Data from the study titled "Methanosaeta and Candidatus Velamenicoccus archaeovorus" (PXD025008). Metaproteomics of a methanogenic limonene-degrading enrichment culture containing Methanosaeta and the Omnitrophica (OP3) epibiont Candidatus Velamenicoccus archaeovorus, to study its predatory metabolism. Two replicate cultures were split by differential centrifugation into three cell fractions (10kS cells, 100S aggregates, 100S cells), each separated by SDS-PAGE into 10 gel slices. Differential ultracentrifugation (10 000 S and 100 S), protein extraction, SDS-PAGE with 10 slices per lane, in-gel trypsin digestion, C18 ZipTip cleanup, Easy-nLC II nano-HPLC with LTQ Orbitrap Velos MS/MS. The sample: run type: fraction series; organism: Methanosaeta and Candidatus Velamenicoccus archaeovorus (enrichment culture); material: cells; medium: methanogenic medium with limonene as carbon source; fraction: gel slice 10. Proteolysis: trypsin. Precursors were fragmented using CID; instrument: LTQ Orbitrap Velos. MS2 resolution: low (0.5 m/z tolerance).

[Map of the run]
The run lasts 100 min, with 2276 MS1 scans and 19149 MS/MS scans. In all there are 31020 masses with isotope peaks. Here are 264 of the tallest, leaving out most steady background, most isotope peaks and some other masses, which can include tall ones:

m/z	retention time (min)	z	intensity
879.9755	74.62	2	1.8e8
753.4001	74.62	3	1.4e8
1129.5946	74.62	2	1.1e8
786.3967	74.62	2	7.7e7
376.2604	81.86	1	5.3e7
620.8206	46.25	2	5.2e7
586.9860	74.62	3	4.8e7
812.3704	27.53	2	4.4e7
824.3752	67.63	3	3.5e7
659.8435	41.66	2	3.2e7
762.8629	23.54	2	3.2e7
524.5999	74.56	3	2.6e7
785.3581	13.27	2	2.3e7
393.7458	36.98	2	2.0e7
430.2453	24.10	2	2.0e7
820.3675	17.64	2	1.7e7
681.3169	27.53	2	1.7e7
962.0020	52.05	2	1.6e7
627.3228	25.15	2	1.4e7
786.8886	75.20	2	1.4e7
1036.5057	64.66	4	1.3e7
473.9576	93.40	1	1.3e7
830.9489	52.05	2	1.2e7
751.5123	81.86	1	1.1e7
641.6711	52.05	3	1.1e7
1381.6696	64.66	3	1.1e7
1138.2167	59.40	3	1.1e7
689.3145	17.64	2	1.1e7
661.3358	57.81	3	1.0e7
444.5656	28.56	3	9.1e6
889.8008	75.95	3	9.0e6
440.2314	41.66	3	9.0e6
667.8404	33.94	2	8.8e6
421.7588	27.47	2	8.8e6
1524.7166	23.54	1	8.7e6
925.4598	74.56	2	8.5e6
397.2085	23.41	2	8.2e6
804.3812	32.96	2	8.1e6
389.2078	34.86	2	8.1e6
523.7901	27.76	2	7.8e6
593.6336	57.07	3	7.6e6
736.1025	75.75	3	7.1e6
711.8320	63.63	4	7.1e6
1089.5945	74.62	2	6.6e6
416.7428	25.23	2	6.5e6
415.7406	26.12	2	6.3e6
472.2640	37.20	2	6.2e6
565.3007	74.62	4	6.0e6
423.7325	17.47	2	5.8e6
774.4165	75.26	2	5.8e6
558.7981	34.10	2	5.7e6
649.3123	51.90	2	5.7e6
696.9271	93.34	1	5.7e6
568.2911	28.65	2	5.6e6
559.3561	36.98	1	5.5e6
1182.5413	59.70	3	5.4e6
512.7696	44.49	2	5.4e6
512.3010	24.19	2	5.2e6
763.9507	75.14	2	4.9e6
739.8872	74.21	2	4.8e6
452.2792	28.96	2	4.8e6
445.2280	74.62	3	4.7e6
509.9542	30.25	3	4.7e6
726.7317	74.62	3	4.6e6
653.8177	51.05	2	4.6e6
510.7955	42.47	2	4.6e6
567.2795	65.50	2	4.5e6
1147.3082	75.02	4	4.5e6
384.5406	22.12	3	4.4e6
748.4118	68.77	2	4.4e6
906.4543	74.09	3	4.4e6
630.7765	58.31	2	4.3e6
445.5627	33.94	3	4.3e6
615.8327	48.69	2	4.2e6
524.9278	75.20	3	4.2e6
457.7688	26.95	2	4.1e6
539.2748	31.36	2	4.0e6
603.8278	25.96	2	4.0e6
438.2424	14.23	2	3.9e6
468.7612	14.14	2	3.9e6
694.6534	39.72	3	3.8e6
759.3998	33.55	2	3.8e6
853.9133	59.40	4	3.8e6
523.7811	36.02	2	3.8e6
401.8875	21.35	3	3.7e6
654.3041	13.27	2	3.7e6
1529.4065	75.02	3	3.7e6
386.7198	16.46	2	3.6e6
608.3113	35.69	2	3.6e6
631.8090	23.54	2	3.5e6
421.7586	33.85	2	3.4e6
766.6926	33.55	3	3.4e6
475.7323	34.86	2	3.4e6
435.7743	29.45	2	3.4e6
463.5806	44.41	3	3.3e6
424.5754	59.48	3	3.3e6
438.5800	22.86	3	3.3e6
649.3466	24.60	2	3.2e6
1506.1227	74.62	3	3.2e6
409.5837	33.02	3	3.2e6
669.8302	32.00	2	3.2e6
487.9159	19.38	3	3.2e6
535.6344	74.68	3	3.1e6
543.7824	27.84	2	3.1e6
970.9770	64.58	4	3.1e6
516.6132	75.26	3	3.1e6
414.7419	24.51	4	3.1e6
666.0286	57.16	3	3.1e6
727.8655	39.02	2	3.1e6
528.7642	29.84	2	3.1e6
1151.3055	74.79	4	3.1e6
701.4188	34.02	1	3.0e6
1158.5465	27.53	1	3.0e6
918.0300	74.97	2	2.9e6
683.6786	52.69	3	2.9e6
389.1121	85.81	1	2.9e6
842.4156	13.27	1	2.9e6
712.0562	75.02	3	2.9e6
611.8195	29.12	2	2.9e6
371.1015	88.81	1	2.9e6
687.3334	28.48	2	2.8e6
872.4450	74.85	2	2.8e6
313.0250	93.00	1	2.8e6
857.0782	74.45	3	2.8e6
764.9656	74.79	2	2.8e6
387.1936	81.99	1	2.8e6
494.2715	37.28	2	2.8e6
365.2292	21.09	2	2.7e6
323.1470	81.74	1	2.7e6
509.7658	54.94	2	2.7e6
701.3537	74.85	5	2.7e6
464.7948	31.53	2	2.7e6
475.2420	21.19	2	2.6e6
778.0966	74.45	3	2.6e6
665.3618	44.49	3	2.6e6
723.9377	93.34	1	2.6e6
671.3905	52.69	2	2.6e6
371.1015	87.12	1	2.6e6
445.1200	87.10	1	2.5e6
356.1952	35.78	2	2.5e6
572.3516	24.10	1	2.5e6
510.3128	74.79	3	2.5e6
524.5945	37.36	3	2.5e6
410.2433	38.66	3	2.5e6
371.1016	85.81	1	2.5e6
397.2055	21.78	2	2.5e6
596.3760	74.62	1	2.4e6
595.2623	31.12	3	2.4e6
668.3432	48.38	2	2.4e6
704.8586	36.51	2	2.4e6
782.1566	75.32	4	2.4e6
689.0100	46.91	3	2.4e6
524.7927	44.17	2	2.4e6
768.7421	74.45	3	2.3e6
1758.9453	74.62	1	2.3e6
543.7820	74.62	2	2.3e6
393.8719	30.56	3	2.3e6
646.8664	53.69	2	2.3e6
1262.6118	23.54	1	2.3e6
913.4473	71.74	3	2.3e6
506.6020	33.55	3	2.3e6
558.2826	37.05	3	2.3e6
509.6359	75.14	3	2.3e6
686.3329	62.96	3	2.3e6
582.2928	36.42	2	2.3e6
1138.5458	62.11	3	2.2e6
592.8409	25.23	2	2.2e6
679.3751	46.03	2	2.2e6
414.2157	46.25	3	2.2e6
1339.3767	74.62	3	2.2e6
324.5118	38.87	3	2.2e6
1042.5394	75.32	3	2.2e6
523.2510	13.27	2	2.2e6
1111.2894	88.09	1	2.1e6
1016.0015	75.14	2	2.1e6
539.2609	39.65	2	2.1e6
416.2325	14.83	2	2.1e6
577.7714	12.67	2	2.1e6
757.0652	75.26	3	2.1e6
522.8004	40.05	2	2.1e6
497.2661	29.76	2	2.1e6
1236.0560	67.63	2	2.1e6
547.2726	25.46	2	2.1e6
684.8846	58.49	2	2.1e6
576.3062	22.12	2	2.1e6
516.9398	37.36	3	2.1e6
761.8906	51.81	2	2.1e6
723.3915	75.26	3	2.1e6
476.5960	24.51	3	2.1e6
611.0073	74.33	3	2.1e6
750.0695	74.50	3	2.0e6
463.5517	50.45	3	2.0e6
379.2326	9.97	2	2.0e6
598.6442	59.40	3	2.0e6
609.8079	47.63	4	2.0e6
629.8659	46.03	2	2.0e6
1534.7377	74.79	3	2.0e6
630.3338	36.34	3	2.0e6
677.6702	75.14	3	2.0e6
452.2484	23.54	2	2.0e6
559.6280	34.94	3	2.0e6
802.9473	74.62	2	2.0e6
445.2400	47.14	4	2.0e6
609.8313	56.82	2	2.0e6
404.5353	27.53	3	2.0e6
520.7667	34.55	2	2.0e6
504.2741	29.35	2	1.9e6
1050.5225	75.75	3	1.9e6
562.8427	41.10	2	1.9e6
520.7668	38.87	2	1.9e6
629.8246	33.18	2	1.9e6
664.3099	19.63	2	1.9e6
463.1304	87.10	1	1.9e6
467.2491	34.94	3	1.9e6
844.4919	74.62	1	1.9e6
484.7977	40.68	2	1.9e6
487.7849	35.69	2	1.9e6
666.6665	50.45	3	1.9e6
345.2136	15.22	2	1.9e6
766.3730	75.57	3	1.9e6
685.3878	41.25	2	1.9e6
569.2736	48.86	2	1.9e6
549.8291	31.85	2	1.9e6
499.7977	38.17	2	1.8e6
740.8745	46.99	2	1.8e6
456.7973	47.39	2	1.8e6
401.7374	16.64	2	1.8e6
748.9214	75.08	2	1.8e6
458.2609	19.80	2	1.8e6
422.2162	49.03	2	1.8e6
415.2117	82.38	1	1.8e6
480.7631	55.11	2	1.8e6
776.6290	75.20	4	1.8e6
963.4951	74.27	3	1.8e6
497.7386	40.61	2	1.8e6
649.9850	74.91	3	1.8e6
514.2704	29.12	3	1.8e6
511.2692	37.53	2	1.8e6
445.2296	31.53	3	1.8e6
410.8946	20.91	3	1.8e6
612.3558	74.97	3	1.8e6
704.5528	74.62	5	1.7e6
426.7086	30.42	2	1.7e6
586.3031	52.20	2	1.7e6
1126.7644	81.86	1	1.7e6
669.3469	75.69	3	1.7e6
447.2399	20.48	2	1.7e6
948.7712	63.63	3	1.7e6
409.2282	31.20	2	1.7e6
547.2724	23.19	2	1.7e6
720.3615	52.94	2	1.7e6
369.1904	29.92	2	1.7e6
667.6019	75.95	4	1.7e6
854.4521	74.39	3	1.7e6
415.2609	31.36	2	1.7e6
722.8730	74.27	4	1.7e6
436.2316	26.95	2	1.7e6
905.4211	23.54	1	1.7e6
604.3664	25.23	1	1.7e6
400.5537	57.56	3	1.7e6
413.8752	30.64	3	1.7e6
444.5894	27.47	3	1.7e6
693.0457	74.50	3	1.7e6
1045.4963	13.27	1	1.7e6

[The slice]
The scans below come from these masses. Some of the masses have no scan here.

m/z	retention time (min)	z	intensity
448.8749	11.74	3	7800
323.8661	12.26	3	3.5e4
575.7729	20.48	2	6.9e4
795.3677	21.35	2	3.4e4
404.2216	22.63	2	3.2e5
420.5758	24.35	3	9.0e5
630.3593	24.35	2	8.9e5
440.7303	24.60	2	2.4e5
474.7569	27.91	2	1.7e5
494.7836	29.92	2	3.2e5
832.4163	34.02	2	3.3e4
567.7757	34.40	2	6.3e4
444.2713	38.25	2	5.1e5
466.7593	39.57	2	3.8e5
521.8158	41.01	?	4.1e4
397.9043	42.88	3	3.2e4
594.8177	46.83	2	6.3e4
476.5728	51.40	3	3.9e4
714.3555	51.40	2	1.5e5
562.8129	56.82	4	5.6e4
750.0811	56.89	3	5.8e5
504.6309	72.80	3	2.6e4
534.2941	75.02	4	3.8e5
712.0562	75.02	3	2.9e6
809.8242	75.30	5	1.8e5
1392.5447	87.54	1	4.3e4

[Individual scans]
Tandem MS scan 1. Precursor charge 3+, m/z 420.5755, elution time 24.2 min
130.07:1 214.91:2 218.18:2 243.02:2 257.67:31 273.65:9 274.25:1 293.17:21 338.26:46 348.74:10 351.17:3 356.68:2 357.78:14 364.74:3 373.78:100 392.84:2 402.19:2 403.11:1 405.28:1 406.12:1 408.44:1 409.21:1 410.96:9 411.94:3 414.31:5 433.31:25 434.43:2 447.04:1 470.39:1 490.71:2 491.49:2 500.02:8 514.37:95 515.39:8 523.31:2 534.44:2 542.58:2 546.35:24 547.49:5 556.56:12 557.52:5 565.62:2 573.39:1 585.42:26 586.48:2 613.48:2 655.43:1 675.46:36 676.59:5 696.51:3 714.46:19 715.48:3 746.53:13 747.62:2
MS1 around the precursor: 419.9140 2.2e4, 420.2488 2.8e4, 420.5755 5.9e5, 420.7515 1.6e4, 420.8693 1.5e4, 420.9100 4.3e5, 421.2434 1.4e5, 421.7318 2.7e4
Marked peaks: 373.78 b7²⁺, 514.37 y5, 338.26 b6²⁺, 675.46 b6, 257.67 y5²⁺, 585.42 y6, 433.31 b4, 546.35 b5, 293.17 y6²⁺, 714.46 y7, 357.78 y7²⁺, 746.53 b7, 348.74 y7-H2O²⁺, 273.65 b5²⁺, 515.39 y5 isotope, 547.49 b5 isotope, 414.31 y8²⁺, 676.59 b6 isotope, 715.48 y7 isotope, 696.51 y7-H2O, 364.74 b7-H2O²⁺, 434.43 b4 isotope, 586.48 y6 isotope, 747.62 b7 isotope
First choice: HVPVIEAPAQAK 0.99

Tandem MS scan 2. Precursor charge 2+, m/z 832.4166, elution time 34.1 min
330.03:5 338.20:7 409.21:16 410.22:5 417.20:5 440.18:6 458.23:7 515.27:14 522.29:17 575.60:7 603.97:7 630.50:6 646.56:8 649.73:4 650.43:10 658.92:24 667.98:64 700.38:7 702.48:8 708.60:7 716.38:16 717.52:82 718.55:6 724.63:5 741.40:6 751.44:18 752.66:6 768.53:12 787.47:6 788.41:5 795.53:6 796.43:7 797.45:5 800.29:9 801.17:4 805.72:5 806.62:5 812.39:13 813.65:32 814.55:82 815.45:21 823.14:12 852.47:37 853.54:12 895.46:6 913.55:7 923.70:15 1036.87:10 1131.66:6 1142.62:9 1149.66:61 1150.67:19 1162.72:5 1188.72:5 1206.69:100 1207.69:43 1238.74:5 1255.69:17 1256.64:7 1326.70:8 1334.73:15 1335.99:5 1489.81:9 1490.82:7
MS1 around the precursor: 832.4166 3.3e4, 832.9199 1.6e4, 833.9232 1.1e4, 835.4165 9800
Marked peaks: 1206.69 y11, 717.52 y13²⁺, 667.98 y12²⁺, 1149.66 y10, 1207.69 y11 isotope, 852.47 y7, 658.92 y12-H2O²⁺, 1150.67 y10 isotope, 751.44 y6, 1255.69 b12, 522.29 y4, 409.21 y3, 923.70 y8, 1334.73 y12, 515.27 b5, 812.39 b8, 853.54 y7 isotope, 650.43 y5, 1142.62 b11, 1489.81 b14, 1326.70 b13, 458.23 b4, 603.97 y11²⁺, 1256.64 b12 isotope, 913.55 b9, 338.20 y2, 1490.82 b14 isotope, 440.18 b4-H2O, 895.46 b9-H2O, 795.53 b8-NH3, 1131.66 y10-H2O, 741.40 b7, 1188.72 y11-H2O, 1238.74 b12-NH3, 410.22 y3 isotope
First choice: TEVQGPEATTQIAYR 0.99

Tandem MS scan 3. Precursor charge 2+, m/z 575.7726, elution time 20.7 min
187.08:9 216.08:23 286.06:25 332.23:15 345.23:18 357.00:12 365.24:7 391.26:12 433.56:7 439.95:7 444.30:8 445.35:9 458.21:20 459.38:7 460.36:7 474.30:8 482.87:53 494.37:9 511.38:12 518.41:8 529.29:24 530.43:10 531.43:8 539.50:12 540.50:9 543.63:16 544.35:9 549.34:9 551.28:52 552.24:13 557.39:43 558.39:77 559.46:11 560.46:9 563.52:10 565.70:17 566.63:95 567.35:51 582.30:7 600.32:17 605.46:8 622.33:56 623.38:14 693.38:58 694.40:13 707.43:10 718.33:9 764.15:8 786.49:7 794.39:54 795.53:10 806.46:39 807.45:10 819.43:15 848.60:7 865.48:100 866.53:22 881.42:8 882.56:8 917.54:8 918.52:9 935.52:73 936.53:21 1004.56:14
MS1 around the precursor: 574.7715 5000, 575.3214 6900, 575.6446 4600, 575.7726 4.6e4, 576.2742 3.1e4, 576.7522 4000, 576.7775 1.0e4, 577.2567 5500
Marked peaks: 865.48 y8, 566.63 prec-H2O²⁺, 794.39 y7, 482.87 y9²⁺, 286.06 b3, 866.53 y8 isotope, 332.23 y3, 819.43 b8, 1004.56 b10, 795.53 y7 isotope, 707.43 y6, 445.35 y4, 187.08 b2, 444.30 b5, 518.41 y10²⁺
First choice: DAVASM[Oxidation]DLGQK 0.99

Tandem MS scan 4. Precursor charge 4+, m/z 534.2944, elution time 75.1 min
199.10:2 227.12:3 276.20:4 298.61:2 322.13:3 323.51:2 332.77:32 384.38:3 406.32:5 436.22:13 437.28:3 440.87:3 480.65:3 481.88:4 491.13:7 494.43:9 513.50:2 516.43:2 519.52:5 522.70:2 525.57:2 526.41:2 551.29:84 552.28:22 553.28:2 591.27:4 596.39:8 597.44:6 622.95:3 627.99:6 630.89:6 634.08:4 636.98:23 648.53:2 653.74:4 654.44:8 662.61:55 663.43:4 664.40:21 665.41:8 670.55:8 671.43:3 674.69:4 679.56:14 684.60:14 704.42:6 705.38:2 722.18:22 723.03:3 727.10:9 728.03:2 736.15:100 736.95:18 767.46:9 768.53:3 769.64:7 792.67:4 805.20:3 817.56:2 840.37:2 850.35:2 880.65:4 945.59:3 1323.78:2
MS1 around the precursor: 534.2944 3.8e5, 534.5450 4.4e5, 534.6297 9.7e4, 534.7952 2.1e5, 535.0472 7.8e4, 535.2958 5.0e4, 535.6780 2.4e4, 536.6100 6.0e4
Marked peaks: 736.15 b14²⁺, 551.29 y4, 662.61 b13²⁺, 332.77 y5²⁺, 636.98 y17³⁺, 552.28 y4 isotope, 664.40 y5, 684.60 y11²⁺, 436.22 y3, 727.10 b14-H2O²⁺, 767.46 b8, 494.43 y12³⁺, 654.44 b7, 665.41 y5 isotope, 769.64 y13²⁺, 627.99 y10²⁺, 597.44 b6, 406.32 y6²⁺, 880.65 b9, 792.67 b15²⁺, 634.08 b12²⁺, 276.20 y4²⁺, 768.53 b8 isotope, 322.13 y2, 440.87 b9²⁺, 805.20 y14²⁺, 945.59 y17-H2O²⁺, 227.12 b2, 437.28 y3 isotope, 1323.78 b13
First choice: LLEGIAGILKEEGFIDNFR 0.99

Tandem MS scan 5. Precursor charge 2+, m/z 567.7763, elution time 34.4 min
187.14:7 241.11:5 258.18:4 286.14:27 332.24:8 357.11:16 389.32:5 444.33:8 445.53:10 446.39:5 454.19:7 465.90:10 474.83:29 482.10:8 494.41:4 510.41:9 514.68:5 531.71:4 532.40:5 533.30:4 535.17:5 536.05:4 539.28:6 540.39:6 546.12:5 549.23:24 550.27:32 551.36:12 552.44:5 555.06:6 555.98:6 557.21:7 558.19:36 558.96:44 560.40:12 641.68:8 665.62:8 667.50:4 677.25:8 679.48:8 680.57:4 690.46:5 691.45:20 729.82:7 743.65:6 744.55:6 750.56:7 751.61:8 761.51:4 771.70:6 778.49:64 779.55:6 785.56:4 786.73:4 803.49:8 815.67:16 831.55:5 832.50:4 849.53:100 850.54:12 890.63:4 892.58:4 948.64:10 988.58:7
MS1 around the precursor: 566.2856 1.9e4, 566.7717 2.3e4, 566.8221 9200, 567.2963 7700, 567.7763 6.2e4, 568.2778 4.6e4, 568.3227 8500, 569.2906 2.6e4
Relative to scan 3, this peptide measures about 15.99 Da lighter. The peaks in common include that scan's b2, b3, b5, y3 and y4. Shifted by that mass: scan 3's b8 to 803.49, b10 to 988.58, y6 to 691.45, y7 to 778.49, y8 to 849.53.
Marked peaks: 849.53 y8, 778.49 y7, 558.96 prec-H2O²⁺, 474.83 y9²⁺, 286.14 b3, 691.45 y6, 850.54 y8 isotope, 560.40 y5, 465.90 y9-H2O²⁺, 445.53 y4, 948.64 y9, 510.41 y10²⁺, 332.24 y3, 444.33 b5, 803.49 b8, 988.58 b10, 187.14 b2, 779.55 y7 isotope, 831.55 y8-H2O, 690.46 b7, 761.51 y7-NH3
First choice: DAVASMDLGQK 0.99

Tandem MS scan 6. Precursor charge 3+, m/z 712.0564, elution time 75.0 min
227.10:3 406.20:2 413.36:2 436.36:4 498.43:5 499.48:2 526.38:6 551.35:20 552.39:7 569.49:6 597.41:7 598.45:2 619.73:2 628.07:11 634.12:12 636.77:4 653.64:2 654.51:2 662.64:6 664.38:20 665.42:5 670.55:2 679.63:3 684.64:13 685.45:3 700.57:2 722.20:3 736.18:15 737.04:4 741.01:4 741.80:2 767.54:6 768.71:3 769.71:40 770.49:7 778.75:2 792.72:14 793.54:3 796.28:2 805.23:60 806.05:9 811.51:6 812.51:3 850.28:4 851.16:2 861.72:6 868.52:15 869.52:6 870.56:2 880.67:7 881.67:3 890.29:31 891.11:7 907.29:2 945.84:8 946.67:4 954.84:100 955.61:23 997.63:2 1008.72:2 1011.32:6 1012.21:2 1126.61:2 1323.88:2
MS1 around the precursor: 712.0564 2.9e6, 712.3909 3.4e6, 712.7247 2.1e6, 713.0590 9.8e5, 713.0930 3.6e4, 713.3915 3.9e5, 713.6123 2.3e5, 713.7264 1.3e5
Same neutral mass as scan 4, at another charge and at about the same time. Shared peaks include scan 4's b15²⁺, y3, y4, y5, y10²⁺, y11²⁺, y13²⁺ and y14²⁺.
Marked peaks: 954.84 y17²⁺, 805.23 y14²⁺, 769.71 y13²⁺, 890.29 y16²⁺, 664.38 y5, 551.35 y4, 868.52 y7, 736.18 b14²⁺, 792.72 b15²⁺, 684.64 y11²⁺, 634.12 b12²⁺, 628.07 y10²⁺, 945.84 y17-H2O²⁺, 597.41 b6, 880.67 b9, 552.39 y4 isotope, 662.64 b13²⁺, 811.51 y6, 861.72 y15²⁺, 526.38 b5, 767.54 b8, 1011.32 y18²⁺, 869.52 y7 isotope, 665.42 y5 isotope, 498.43 a5, 741.01 y12²⁺, 850.28 b16²⁺, 436.36 y3, 881.67 b9 isotope, 812.51 y6 isotope, 768.71 b8 isotope, 227.10 b2, 598.45 b6 isotope, 907.29 b17²⁺, 1008.72 b10, 654.51 b7, 997.63 y8, 1323.88 b13, 413.36 b4, 1126.61 y9
First choice: LLEGIAGILKEEGFIDNFR 0.99

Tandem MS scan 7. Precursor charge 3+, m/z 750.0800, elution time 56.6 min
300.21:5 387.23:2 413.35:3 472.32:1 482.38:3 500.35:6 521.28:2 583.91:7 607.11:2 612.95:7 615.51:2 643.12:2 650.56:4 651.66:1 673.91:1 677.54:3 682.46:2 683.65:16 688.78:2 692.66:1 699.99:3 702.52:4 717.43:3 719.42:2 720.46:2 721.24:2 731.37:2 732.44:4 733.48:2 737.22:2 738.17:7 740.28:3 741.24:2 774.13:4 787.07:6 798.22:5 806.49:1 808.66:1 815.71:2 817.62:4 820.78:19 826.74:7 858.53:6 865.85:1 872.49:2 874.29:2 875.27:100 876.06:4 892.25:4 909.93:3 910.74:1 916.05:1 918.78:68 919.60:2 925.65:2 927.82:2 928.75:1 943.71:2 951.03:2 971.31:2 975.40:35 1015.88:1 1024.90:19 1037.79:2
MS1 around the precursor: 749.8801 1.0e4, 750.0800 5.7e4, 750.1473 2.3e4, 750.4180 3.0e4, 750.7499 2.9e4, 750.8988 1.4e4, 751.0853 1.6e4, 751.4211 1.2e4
Marked peaks: 875.27 y17²⁺, 918.78 y18²⁺, 975.40 y19²⁺, 1024.90 y20²⁺, 683.65 y20³⁺, 826.74 y16²⁺, 500.35 b5, 798.22 y15²⁺, 300.21 b3, 774.13 b16²⁺, 702.52 y6, 717.43 b15²⁺, 482.38 b5-H2O, 413.35 b4, 925.65 y9-H2O, 643.12 y12²⁺
First choice: SIVISPGPGRPEDAGISIDVIR 0.99

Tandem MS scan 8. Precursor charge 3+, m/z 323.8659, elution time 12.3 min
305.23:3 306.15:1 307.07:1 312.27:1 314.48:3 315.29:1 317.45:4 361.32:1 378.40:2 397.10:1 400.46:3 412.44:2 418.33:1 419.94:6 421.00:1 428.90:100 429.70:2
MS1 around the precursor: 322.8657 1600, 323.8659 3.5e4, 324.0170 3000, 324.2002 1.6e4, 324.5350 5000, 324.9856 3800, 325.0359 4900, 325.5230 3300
Marked peaks: 428.90 y8²⁺, 400.46 y7²⁺, 305.23 b6²⁺
First choice: IGRPGQTLK 0.95

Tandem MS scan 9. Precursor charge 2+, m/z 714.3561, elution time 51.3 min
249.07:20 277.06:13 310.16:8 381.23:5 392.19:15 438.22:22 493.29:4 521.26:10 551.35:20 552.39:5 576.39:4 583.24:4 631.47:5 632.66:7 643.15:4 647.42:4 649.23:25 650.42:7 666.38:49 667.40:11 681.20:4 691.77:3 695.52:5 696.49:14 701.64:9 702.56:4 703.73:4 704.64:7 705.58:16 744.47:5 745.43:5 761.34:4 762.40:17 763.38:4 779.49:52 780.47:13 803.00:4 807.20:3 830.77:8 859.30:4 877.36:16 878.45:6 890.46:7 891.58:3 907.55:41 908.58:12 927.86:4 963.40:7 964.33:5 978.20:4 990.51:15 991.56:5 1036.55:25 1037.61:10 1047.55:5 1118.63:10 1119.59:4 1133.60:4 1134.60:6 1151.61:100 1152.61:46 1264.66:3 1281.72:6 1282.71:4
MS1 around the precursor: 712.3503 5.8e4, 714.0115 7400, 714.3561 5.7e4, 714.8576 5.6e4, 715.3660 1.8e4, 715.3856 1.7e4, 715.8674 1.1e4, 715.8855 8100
Marked peaks: 1151.61 y10, 779.49 y7, 666.38 y6, 1152.61 y10 isotope, 907.55 y8, 649.23 b5, 1036.55 y9, 438.22 y4, 249.07 a2, 551.35 y5, 762.40 b6, 877.36 b7, 705.58 prec-H2O²⁺, 392.19 b3, 990.51 b8, 277.06 b2, 780.47 y7 isotope, 908.58 y8 isotope, 667.40 y6 isotope, 521.26 b4, 1037.61 y9 isotope, 1118.63 b10, 310.16 y2, 650.42 b5 isotope, 890.46 y8-NH3, 1134.60 y10-NH3, 1281.72 b11, 878.45 b7 isotope, 745.43 b6-NH3, 381.23 y3, 991.56 b8 isotope, 552.39 y5 isotope, 744.47 b6-H2O, 1047.55 b9, 1133.60 y10-H2O, 1119.59 b10 isotope, 763.38 b6 isotope, 1282.71 b11 isotope, 493.29 a4, 576.39 y10²⁺, 891.58 y8-NH3 isotope
First choice: YLDEQIDLGAYK 0.99

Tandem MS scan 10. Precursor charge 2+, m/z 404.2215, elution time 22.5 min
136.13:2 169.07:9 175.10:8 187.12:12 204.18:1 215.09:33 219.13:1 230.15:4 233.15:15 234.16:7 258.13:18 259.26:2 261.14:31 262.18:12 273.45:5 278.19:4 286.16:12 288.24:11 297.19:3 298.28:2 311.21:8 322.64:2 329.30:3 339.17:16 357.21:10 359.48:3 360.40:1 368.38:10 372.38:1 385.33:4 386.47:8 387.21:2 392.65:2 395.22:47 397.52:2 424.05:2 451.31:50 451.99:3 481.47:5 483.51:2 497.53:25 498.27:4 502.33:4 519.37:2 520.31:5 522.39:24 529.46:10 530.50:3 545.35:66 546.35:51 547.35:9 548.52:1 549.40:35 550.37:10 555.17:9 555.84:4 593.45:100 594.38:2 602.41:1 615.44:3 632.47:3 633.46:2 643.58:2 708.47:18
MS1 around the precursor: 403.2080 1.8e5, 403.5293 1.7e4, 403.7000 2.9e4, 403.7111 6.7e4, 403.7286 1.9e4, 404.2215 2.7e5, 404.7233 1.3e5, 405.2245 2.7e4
Marked peaks: 593.45 y5, 451.31 y3, 395.22 prec-H2O²⁺, 215.09 b2, 522.39 y4, 258.13 a3, 708.47 y6, 339.17 b4-H2O, 187.12 a2, 286.16 b3, 288.24 y2, 357.21 b4, 175.10 y1, 520.31 b5, 502.33 b5-H2O, 297.19 y5²⁺, 615.44 b6-H2O, 136.13 imm. Y, 594.38 y5 isotope
First choice: VDAAYIR 0.99

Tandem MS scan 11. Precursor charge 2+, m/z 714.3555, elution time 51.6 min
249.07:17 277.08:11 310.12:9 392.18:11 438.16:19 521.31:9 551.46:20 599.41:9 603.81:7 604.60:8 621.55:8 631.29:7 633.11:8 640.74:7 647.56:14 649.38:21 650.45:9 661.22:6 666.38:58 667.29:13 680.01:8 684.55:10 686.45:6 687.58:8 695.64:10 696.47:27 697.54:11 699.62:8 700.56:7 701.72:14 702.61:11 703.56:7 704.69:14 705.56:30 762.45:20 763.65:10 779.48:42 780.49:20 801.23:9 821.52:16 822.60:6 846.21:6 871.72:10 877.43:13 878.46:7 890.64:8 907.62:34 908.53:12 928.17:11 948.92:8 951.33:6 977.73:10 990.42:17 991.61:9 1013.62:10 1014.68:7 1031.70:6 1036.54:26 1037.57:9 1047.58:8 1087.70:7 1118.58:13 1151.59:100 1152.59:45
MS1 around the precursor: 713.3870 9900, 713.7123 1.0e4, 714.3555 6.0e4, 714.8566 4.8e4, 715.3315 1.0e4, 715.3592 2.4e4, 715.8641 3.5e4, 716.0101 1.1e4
Same precursor as scan 9 and at about the same time. Recurring here: that scan's y2, y4, y5, y6, y7, y8, y9 and y10.
Marked peaks: 1151.59 y10, 666.38 y6, 1152.59 y10 isotope, 779.48 y7, 907.62 y8, 705.56 prec-H2O²⁺, 1036.54 y9, 649.38 b5 or y6-NH3, 762.45 b6, 551.46 y5, 780.49 y7 isotope, 438.16 y4, 990.42 b8, 877.43 b7, 667.29 y6 isotope, 1118.58 b10, 908.53 y8 isotope, 277.08 b2, 392.18 b3, 521.31 b4, 1037.57 y9 isotope, 310.12 y2, 991.61 b8 isotope, 1047.58 b9, 633.11 y11²⁺, 631.29 b5-H2O, 878.46 b7 isotope
First choice: YLDEQIDLGAYK 0.99

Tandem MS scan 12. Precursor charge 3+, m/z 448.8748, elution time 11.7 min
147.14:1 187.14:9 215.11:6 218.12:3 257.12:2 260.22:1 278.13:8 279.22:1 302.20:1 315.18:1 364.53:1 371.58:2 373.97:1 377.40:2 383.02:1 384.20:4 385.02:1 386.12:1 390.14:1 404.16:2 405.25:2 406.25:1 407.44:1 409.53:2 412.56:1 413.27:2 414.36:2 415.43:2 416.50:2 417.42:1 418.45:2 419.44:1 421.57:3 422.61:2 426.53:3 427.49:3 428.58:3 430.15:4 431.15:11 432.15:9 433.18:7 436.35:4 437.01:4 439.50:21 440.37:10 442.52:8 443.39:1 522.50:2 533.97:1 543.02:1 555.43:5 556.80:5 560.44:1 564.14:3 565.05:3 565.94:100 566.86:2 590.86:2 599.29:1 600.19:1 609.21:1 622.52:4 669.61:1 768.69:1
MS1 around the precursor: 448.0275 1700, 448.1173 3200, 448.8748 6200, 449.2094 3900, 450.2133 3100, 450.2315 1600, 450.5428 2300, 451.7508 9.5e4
Marked peaks: 565.94 y10²⁺, 431.15 b4-H2O, 187.14 a2, 215.11 b2, 622.52 y11²⁺, 384.20 y7²⁺, 564.14 b10²⁺, 218.12 y2, 522.50 y9²⁺
First choice: TLSM[Oxidation]EPGHEEAK 0.95

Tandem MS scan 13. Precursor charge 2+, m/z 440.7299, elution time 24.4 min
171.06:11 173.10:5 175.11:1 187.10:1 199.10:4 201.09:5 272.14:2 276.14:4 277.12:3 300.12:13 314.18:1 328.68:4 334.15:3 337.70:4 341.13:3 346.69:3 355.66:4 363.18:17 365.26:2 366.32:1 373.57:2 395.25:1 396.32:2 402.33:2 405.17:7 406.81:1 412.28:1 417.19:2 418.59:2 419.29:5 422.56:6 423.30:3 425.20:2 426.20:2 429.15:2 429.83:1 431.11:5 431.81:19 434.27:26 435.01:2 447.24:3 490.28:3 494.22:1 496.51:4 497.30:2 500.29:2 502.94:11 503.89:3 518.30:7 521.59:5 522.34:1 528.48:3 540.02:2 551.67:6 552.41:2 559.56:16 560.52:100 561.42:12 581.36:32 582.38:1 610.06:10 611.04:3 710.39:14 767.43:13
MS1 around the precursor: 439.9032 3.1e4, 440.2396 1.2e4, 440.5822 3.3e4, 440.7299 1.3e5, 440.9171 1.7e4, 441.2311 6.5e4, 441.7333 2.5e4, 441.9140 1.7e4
Marked peaks: 581.36 y5, 434.27 y4, 431.81 prec-H2O²⁺, 363.18 y3, 710.39 y6, 767.43 y7, 300.12 b3, 171.06 b2, 518.30 b5, 419.29 a4, 276.14 y2, 447.24 b4, 490.28 a5, 582.38 y5 isotope
First choice: LGEFASTR 0.99

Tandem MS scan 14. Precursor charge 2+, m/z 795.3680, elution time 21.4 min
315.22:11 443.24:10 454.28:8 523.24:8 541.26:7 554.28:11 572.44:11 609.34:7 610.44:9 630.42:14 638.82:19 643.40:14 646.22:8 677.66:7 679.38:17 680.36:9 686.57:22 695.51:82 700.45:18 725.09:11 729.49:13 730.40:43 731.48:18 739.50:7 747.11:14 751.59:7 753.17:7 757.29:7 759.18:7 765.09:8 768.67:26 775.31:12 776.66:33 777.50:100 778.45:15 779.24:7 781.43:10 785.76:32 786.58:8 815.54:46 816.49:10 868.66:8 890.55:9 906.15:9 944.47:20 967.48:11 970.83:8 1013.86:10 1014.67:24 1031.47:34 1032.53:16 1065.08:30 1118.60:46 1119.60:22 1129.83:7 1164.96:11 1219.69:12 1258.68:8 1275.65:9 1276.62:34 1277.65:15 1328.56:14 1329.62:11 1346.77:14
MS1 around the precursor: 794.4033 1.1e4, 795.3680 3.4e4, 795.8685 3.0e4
Marked peaks: 695.51 y14²⁺, 815.54 y8, 1118.60 y11, 1031.47 y10, 1276.62 y13, 686.57 y14-H2O²⁺, 1119.60 y11 isotope, 944.47 y9, 638.82 y13²⁺, 700.45 y7, 1032.53 y10 isotope, 1277.65 y13 isotope, 1346.77 b14, 1328.56 b14-H2O, 643.40 y6, 1219.69 y12, 775.31 b8, 315.22 y3, 572.44 y5, 554.28 y5-H2O, 443.24 y4, 816.49 y8 isotope, 610.44 y12²⁺, 1275.65 b13, 890.55 b9, 1258.68 b13-NH3 or y13-H2O, 454.28 b5-H2O, 757.29 b8-H2O, 541.26 b6-H2O
First choice: EAIGTSSEN[Deamidated]GAEQAPK 0.99

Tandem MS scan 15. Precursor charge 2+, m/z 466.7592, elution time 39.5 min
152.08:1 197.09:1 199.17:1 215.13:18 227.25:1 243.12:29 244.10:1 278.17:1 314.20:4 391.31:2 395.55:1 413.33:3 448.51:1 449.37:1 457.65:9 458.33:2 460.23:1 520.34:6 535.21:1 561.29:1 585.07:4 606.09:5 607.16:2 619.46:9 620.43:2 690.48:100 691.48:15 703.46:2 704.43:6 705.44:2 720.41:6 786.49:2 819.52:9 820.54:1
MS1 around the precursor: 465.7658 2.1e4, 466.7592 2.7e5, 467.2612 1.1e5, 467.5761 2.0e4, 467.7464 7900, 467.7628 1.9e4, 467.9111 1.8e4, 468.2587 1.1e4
Marked peaks: 690.48 y6, 243.12 b2, 215.13 a2, 691.48 y6 isotope, 619.46 y5, 819.52 y7, 457.65 prec-H2O²⁺, 520.34 y4, 314.20 b3, 413.33 b4, 391.31 y3, 620.43 y5 isotope, 786.49 b7, 820.54 y7 isotope
First choice: LEAVELMK 0.99

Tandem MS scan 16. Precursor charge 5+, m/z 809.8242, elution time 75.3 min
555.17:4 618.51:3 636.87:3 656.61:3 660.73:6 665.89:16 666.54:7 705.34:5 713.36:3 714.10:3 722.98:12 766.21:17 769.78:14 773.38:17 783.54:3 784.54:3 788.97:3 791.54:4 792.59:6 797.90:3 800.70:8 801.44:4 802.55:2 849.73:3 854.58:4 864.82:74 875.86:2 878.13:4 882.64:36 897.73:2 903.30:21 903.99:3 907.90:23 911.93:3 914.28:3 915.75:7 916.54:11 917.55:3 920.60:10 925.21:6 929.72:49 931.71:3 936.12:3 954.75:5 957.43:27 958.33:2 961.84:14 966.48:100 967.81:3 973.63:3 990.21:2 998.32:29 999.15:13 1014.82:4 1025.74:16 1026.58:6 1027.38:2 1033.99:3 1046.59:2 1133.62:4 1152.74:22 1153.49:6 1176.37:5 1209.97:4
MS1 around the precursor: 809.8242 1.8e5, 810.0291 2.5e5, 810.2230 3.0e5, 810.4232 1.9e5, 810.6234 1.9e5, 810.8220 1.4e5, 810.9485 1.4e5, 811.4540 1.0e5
Marked peaks: 929.72 y29-H2O³⁺, 998.32 y21²⁺, 665.89 y21³⁺, 1025.74 b19²⁺, 1133.62 y24²⁺
First choice: HDLDSIVFSLLAPLKEEAAPAEAAAAEGAAATAEPEVIKK isolated at M+1 0.25; or QKVASFLGAKLEEIIFTSSGTEADNFALFGVLWANAAK isolated at M+1 0.15

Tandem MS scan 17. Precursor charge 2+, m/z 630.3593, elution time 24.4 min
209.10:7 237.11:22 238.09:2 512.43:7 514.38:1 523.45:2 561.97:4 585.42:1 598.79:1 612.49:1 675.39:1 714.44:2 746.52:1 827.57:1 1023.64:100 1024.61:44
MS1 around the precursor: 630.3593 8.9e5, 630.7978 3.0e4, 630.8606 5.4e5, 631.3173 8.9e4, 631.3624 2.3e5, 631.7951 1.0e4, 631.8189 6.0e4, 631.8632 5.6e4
Same neutral mass as scan 1, in a different charge state and at about the same time. Shared peaks include scan 1's b6, b7 and y5.
Marked peaks: 1023.64 y10, 1024.61 y10 isotope, 237.11 b2, 209.10 a2, 512.43 y10²⁺, 561.97 y11²⁺, 514.38 y5, 675.39 b6, 746.52 b7
First choice: HVPVIEAPAQAK 0.99

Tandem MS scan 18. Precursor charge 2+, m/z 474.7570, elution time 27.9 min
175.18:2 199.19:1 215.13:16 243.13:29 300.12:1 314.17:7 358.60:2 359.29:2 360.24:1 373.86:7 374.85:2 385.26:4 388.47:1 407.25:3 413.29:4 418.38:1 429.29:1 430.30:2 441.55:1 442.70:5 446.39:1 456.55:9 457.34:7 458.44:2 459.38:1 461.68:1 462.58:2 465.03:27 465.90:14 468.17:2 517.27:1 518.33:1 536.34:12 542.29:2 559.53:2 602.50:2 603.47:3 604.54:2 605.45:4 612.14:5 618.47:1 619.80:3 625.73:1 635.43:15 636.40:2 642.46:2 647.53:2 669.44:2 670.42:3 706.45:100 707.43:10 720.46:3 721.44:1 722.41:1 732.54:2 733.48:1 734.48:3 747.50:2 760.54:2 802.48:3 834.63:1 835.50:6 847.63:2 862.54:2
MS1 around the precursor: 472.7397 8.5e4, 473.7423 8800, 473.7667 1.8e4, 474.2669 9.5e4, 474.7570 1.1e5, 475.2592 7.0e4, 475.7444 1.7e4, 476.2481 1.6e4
Relative to scan 15, the neutral mass is about 16.00 Da heavier. The peaks in common include that scan's b2, b3 and b4. Moved by the same mass: that scan's b7 to 802.48, y3 to 407.25, y4 to 536.34, y5 to 635.43, y6 to 706.45.
Marked peaks: 706.45 y6, 243.13 b2, 215.13 a2, 635.43 y5, 536.34 y4, 707.43 y6 isotope, 314.17 b3, 835.50 y7, 413.29 b4, 385.26 a4, 407.25 y3, 802.48 b7, 636.40 y5 isotope
First choice: LEAVELM[Oxidation]K 0.99

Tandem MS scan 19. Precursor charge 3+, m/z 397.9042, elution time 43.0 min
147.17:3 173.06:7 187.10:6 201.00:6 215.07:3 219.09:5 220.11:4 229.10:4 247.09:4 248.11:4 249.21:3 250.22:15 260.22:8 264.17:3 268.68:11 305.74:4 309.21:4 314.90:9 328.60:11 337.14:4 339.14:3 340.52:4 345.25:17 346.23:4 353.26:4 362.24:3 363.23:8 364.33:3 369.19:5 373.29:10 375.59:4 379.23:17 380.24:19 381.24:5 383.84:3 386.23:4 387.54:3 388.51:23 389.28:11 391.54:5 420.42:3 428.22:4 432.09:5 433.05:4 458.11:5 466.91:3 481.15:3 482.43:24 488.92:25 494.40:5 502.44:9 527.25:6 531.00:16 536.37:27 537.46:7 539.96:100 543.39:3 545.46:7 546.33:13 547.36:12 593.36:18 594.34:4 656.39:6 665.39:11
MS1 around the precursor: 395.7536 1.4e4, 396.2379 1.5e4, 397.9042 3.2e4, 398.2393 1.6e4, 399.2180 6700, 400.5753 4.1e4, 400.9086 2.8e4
Marked peaks: 539.96 y9²⁺, 536.37 y4, 482.43 y8²⁺, 531.00 y9-H2O²⁺, 328.60 b6²⁺, 665.39 y5, 268.68 y4²⁺, 373.29 y3, 260.22 y2, 537.46 y4 isotope, 527.25 b5, 656.39 b6, 428.22 b4, 229.10 b2, 147.17 y1
First choice: LDKAVEYLLK 0.99

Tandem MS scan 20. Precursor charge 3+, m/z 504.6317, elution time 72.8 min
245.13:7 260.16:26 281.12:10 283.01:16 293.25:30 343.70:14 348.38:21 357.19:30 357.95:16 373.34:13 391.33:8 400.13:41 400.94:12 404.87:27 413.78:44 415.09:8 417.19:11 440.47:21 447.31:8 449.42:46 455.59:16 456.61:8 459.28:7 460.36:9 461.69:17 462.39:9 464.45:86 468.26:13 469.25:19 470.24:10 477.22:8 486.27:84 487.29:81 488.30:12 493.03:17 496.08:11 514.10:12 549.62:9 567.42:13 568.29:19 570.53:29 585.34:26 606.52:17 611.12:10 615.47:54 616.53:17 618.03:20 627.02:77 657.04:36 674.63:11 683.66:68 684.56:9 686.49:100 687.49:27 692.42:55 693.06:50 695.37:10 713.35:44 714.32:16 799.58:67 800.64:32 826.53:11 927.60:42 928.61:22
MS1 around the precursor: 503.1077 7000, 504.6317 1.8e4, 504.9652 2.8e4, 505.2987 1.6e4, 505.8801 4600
Marked peaks: 686.49 y6, 464.45 y8²⁺, 486.27 b6, 627.02 b13²⁺, 683.66 b14²⁺, 799.58 y7, 692.42 y13²⁺, 615.47 y5, 449.42 b10²⁺, 413.78 b9²⁺, 713.35 b8, 927.60 y8, 400.13 y7²⁺, 657.04 y12²⁺, 800.64 y7 isotope, 357.19 b8²⁺, 293.25 b7²⁺, 570.53 b12²⁺, 404.87 b9-H2O²⁺, 687.49 y6 isotope, 585.34 b7, 260.16 y2, 928.61 y8 isotope, 348.38 b8-H2O²⁺, 440.47 b10-H2O²⁺, 618.03 b13-H2O²⁺, 469.25 b6-NH3, 606.52 y11²⁺, 616.53 y5 isotope, 714.32 b8 isotope, 373.34 y3, 468.26 b6-H2O, 514.10 y9²⁺ or b11²⁺, 826.53 b9, 695.37 b8-H2O, 549.62 y10²⁺, 391.33 y7-H2O²⁺, 415.09 b5
First choice: GAATNAVQIAELLIK 0.99

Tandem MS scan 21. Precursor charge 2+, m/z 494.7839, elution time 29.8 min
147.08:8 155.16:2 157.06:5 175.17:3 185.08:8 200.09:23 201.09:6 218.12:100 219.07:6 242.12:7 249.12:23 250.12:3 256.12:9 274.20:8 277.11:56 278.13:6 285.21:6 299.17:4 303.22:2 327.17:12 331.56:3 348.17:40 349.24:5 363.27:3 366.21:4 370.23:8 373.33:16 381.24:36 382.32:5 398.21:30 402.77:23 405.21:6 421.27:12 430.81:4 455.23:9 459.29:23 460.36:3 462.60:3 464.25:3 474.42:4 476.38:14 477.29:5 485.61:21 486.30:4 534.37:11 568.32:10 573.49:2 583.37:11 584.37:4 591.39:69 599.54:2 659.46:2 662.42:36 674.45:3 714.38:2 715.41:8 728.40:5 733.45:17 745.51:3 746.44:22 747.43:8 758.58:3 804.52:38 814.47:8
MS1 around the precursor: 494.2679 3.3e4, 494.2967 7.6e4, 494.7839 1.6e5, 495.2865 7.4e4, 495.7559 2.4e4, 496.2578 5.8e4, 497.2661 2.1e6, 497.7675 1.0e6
Marked peaks: 591.39 y5, 804.52 y8, 662.42 y6, 398.21 b5, 459.29 y9²⁺, 402.77 y8²⁺, 733.45 y7, 421.27 y3, 327.17 b4, 534.37 y4, 568.32 b7, 256.12 b3, 455.23 b6, 274.20 y2, 715.41 b8, 814.47 b9, 185.08 b2, 299.17 a4, 175.17 y1
First choice: AIAAAGLM[Oxidation]VR 0.99

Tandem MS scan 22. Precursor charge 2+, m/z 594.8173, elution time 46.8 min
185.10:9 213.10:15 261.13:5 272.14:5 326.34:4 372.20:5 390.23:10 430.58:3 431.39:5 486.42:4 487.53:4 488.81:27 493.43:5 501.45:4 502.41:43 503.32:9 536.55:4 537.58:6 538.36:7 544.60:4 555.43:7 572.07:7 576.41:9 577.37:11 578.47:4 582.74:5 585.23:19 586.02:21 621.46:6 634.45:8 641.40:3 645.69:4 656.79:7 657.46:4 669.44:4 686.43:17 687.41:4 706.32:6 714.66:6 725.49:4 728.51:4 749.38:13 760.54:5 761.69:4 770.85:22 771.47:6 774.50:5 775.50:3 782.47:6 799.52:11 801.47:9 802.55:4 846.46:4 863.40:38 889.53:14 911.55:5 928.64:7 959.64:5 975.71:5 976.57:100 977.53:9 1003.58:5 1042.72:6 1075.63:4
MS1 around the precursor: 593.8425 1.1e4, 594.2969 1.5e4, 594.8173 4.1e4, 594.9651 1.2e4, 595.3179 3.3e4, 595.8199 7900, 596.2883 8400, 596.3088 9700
Marked peaks: 976.57 y8, 863.40 y7, 488.81 y8²⁺, 586.02 prec-H2O²⁺, 686.43 b6, 213.10 b2, 749.38 y6, 799.52 b7, 390.23 y3, 977.53 y8 isotope, 185.10 a2, 503.32 y4, 634.45 y5, 928.64 b8, 555.43 b5, 771.47 a7, 782.47 b7-NH3, 1042.72 b9, 372.20 y3-H2O, 911.55 b8-NH3, 261.13 y2, 846.46 y7-NH3, 687.41 b6 isotope, 486.42 y4-NH3, 1075.63 y9, 326.34 b3, 669.44 b6-NH3
First choice: LVINDMIENK 0.99

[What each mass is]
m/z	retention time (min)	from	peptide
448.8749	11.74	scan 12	TLSM[Oxidation]EPGHEEAK
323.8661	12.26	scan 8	IGRPGQTLK
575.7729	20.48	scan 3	DAVASM[Oxidation]DLGQK
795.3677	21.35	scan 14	EAIGTSSEN[Deamidated]GAEQAPK
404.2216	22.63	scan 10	VDAAYIR
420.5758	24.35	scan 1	HVPVIEAPAQAK
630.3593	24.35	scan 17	HVPVIEAPAQAK
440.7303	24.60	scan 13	LGEFASTR
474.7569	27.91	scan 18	LEAVELM[Oxidation]K
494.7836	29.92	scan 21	AIAAAGLM[Oxidation]VR
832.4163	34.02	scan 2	TEVQGPEATTQIAYR
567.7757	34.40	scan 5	DAVASMDLGQK
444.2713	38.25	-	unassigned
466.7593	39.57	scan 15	LEAVELMK
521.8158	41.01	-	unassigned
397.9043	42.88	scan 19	LDKAVEYLLK
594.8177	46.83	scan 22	LVINDMIENK
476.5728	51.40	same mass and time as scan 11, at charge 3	YLDEQIDLGAYK
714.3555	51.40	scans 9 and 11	YLDEQIDLGAYK
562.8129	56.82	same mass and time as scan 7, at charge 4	SIVISPGPGRPEDAGISIDVIR
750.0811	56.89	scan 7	SIVISPGPGRPEDAGISIDVIR
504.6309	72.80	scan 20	GAATNAVQIAELLIK
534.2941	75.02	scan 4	LLEGIAGILKEEGFIDNFR
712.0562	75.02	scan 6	LLEGIAGILKEEGFIDNFR
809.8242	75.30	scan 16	HDLDSIVFSLLAPLKEEAAPAEAAAAEGAAATAEPEVIKK isolated at M+1 (only a guess)
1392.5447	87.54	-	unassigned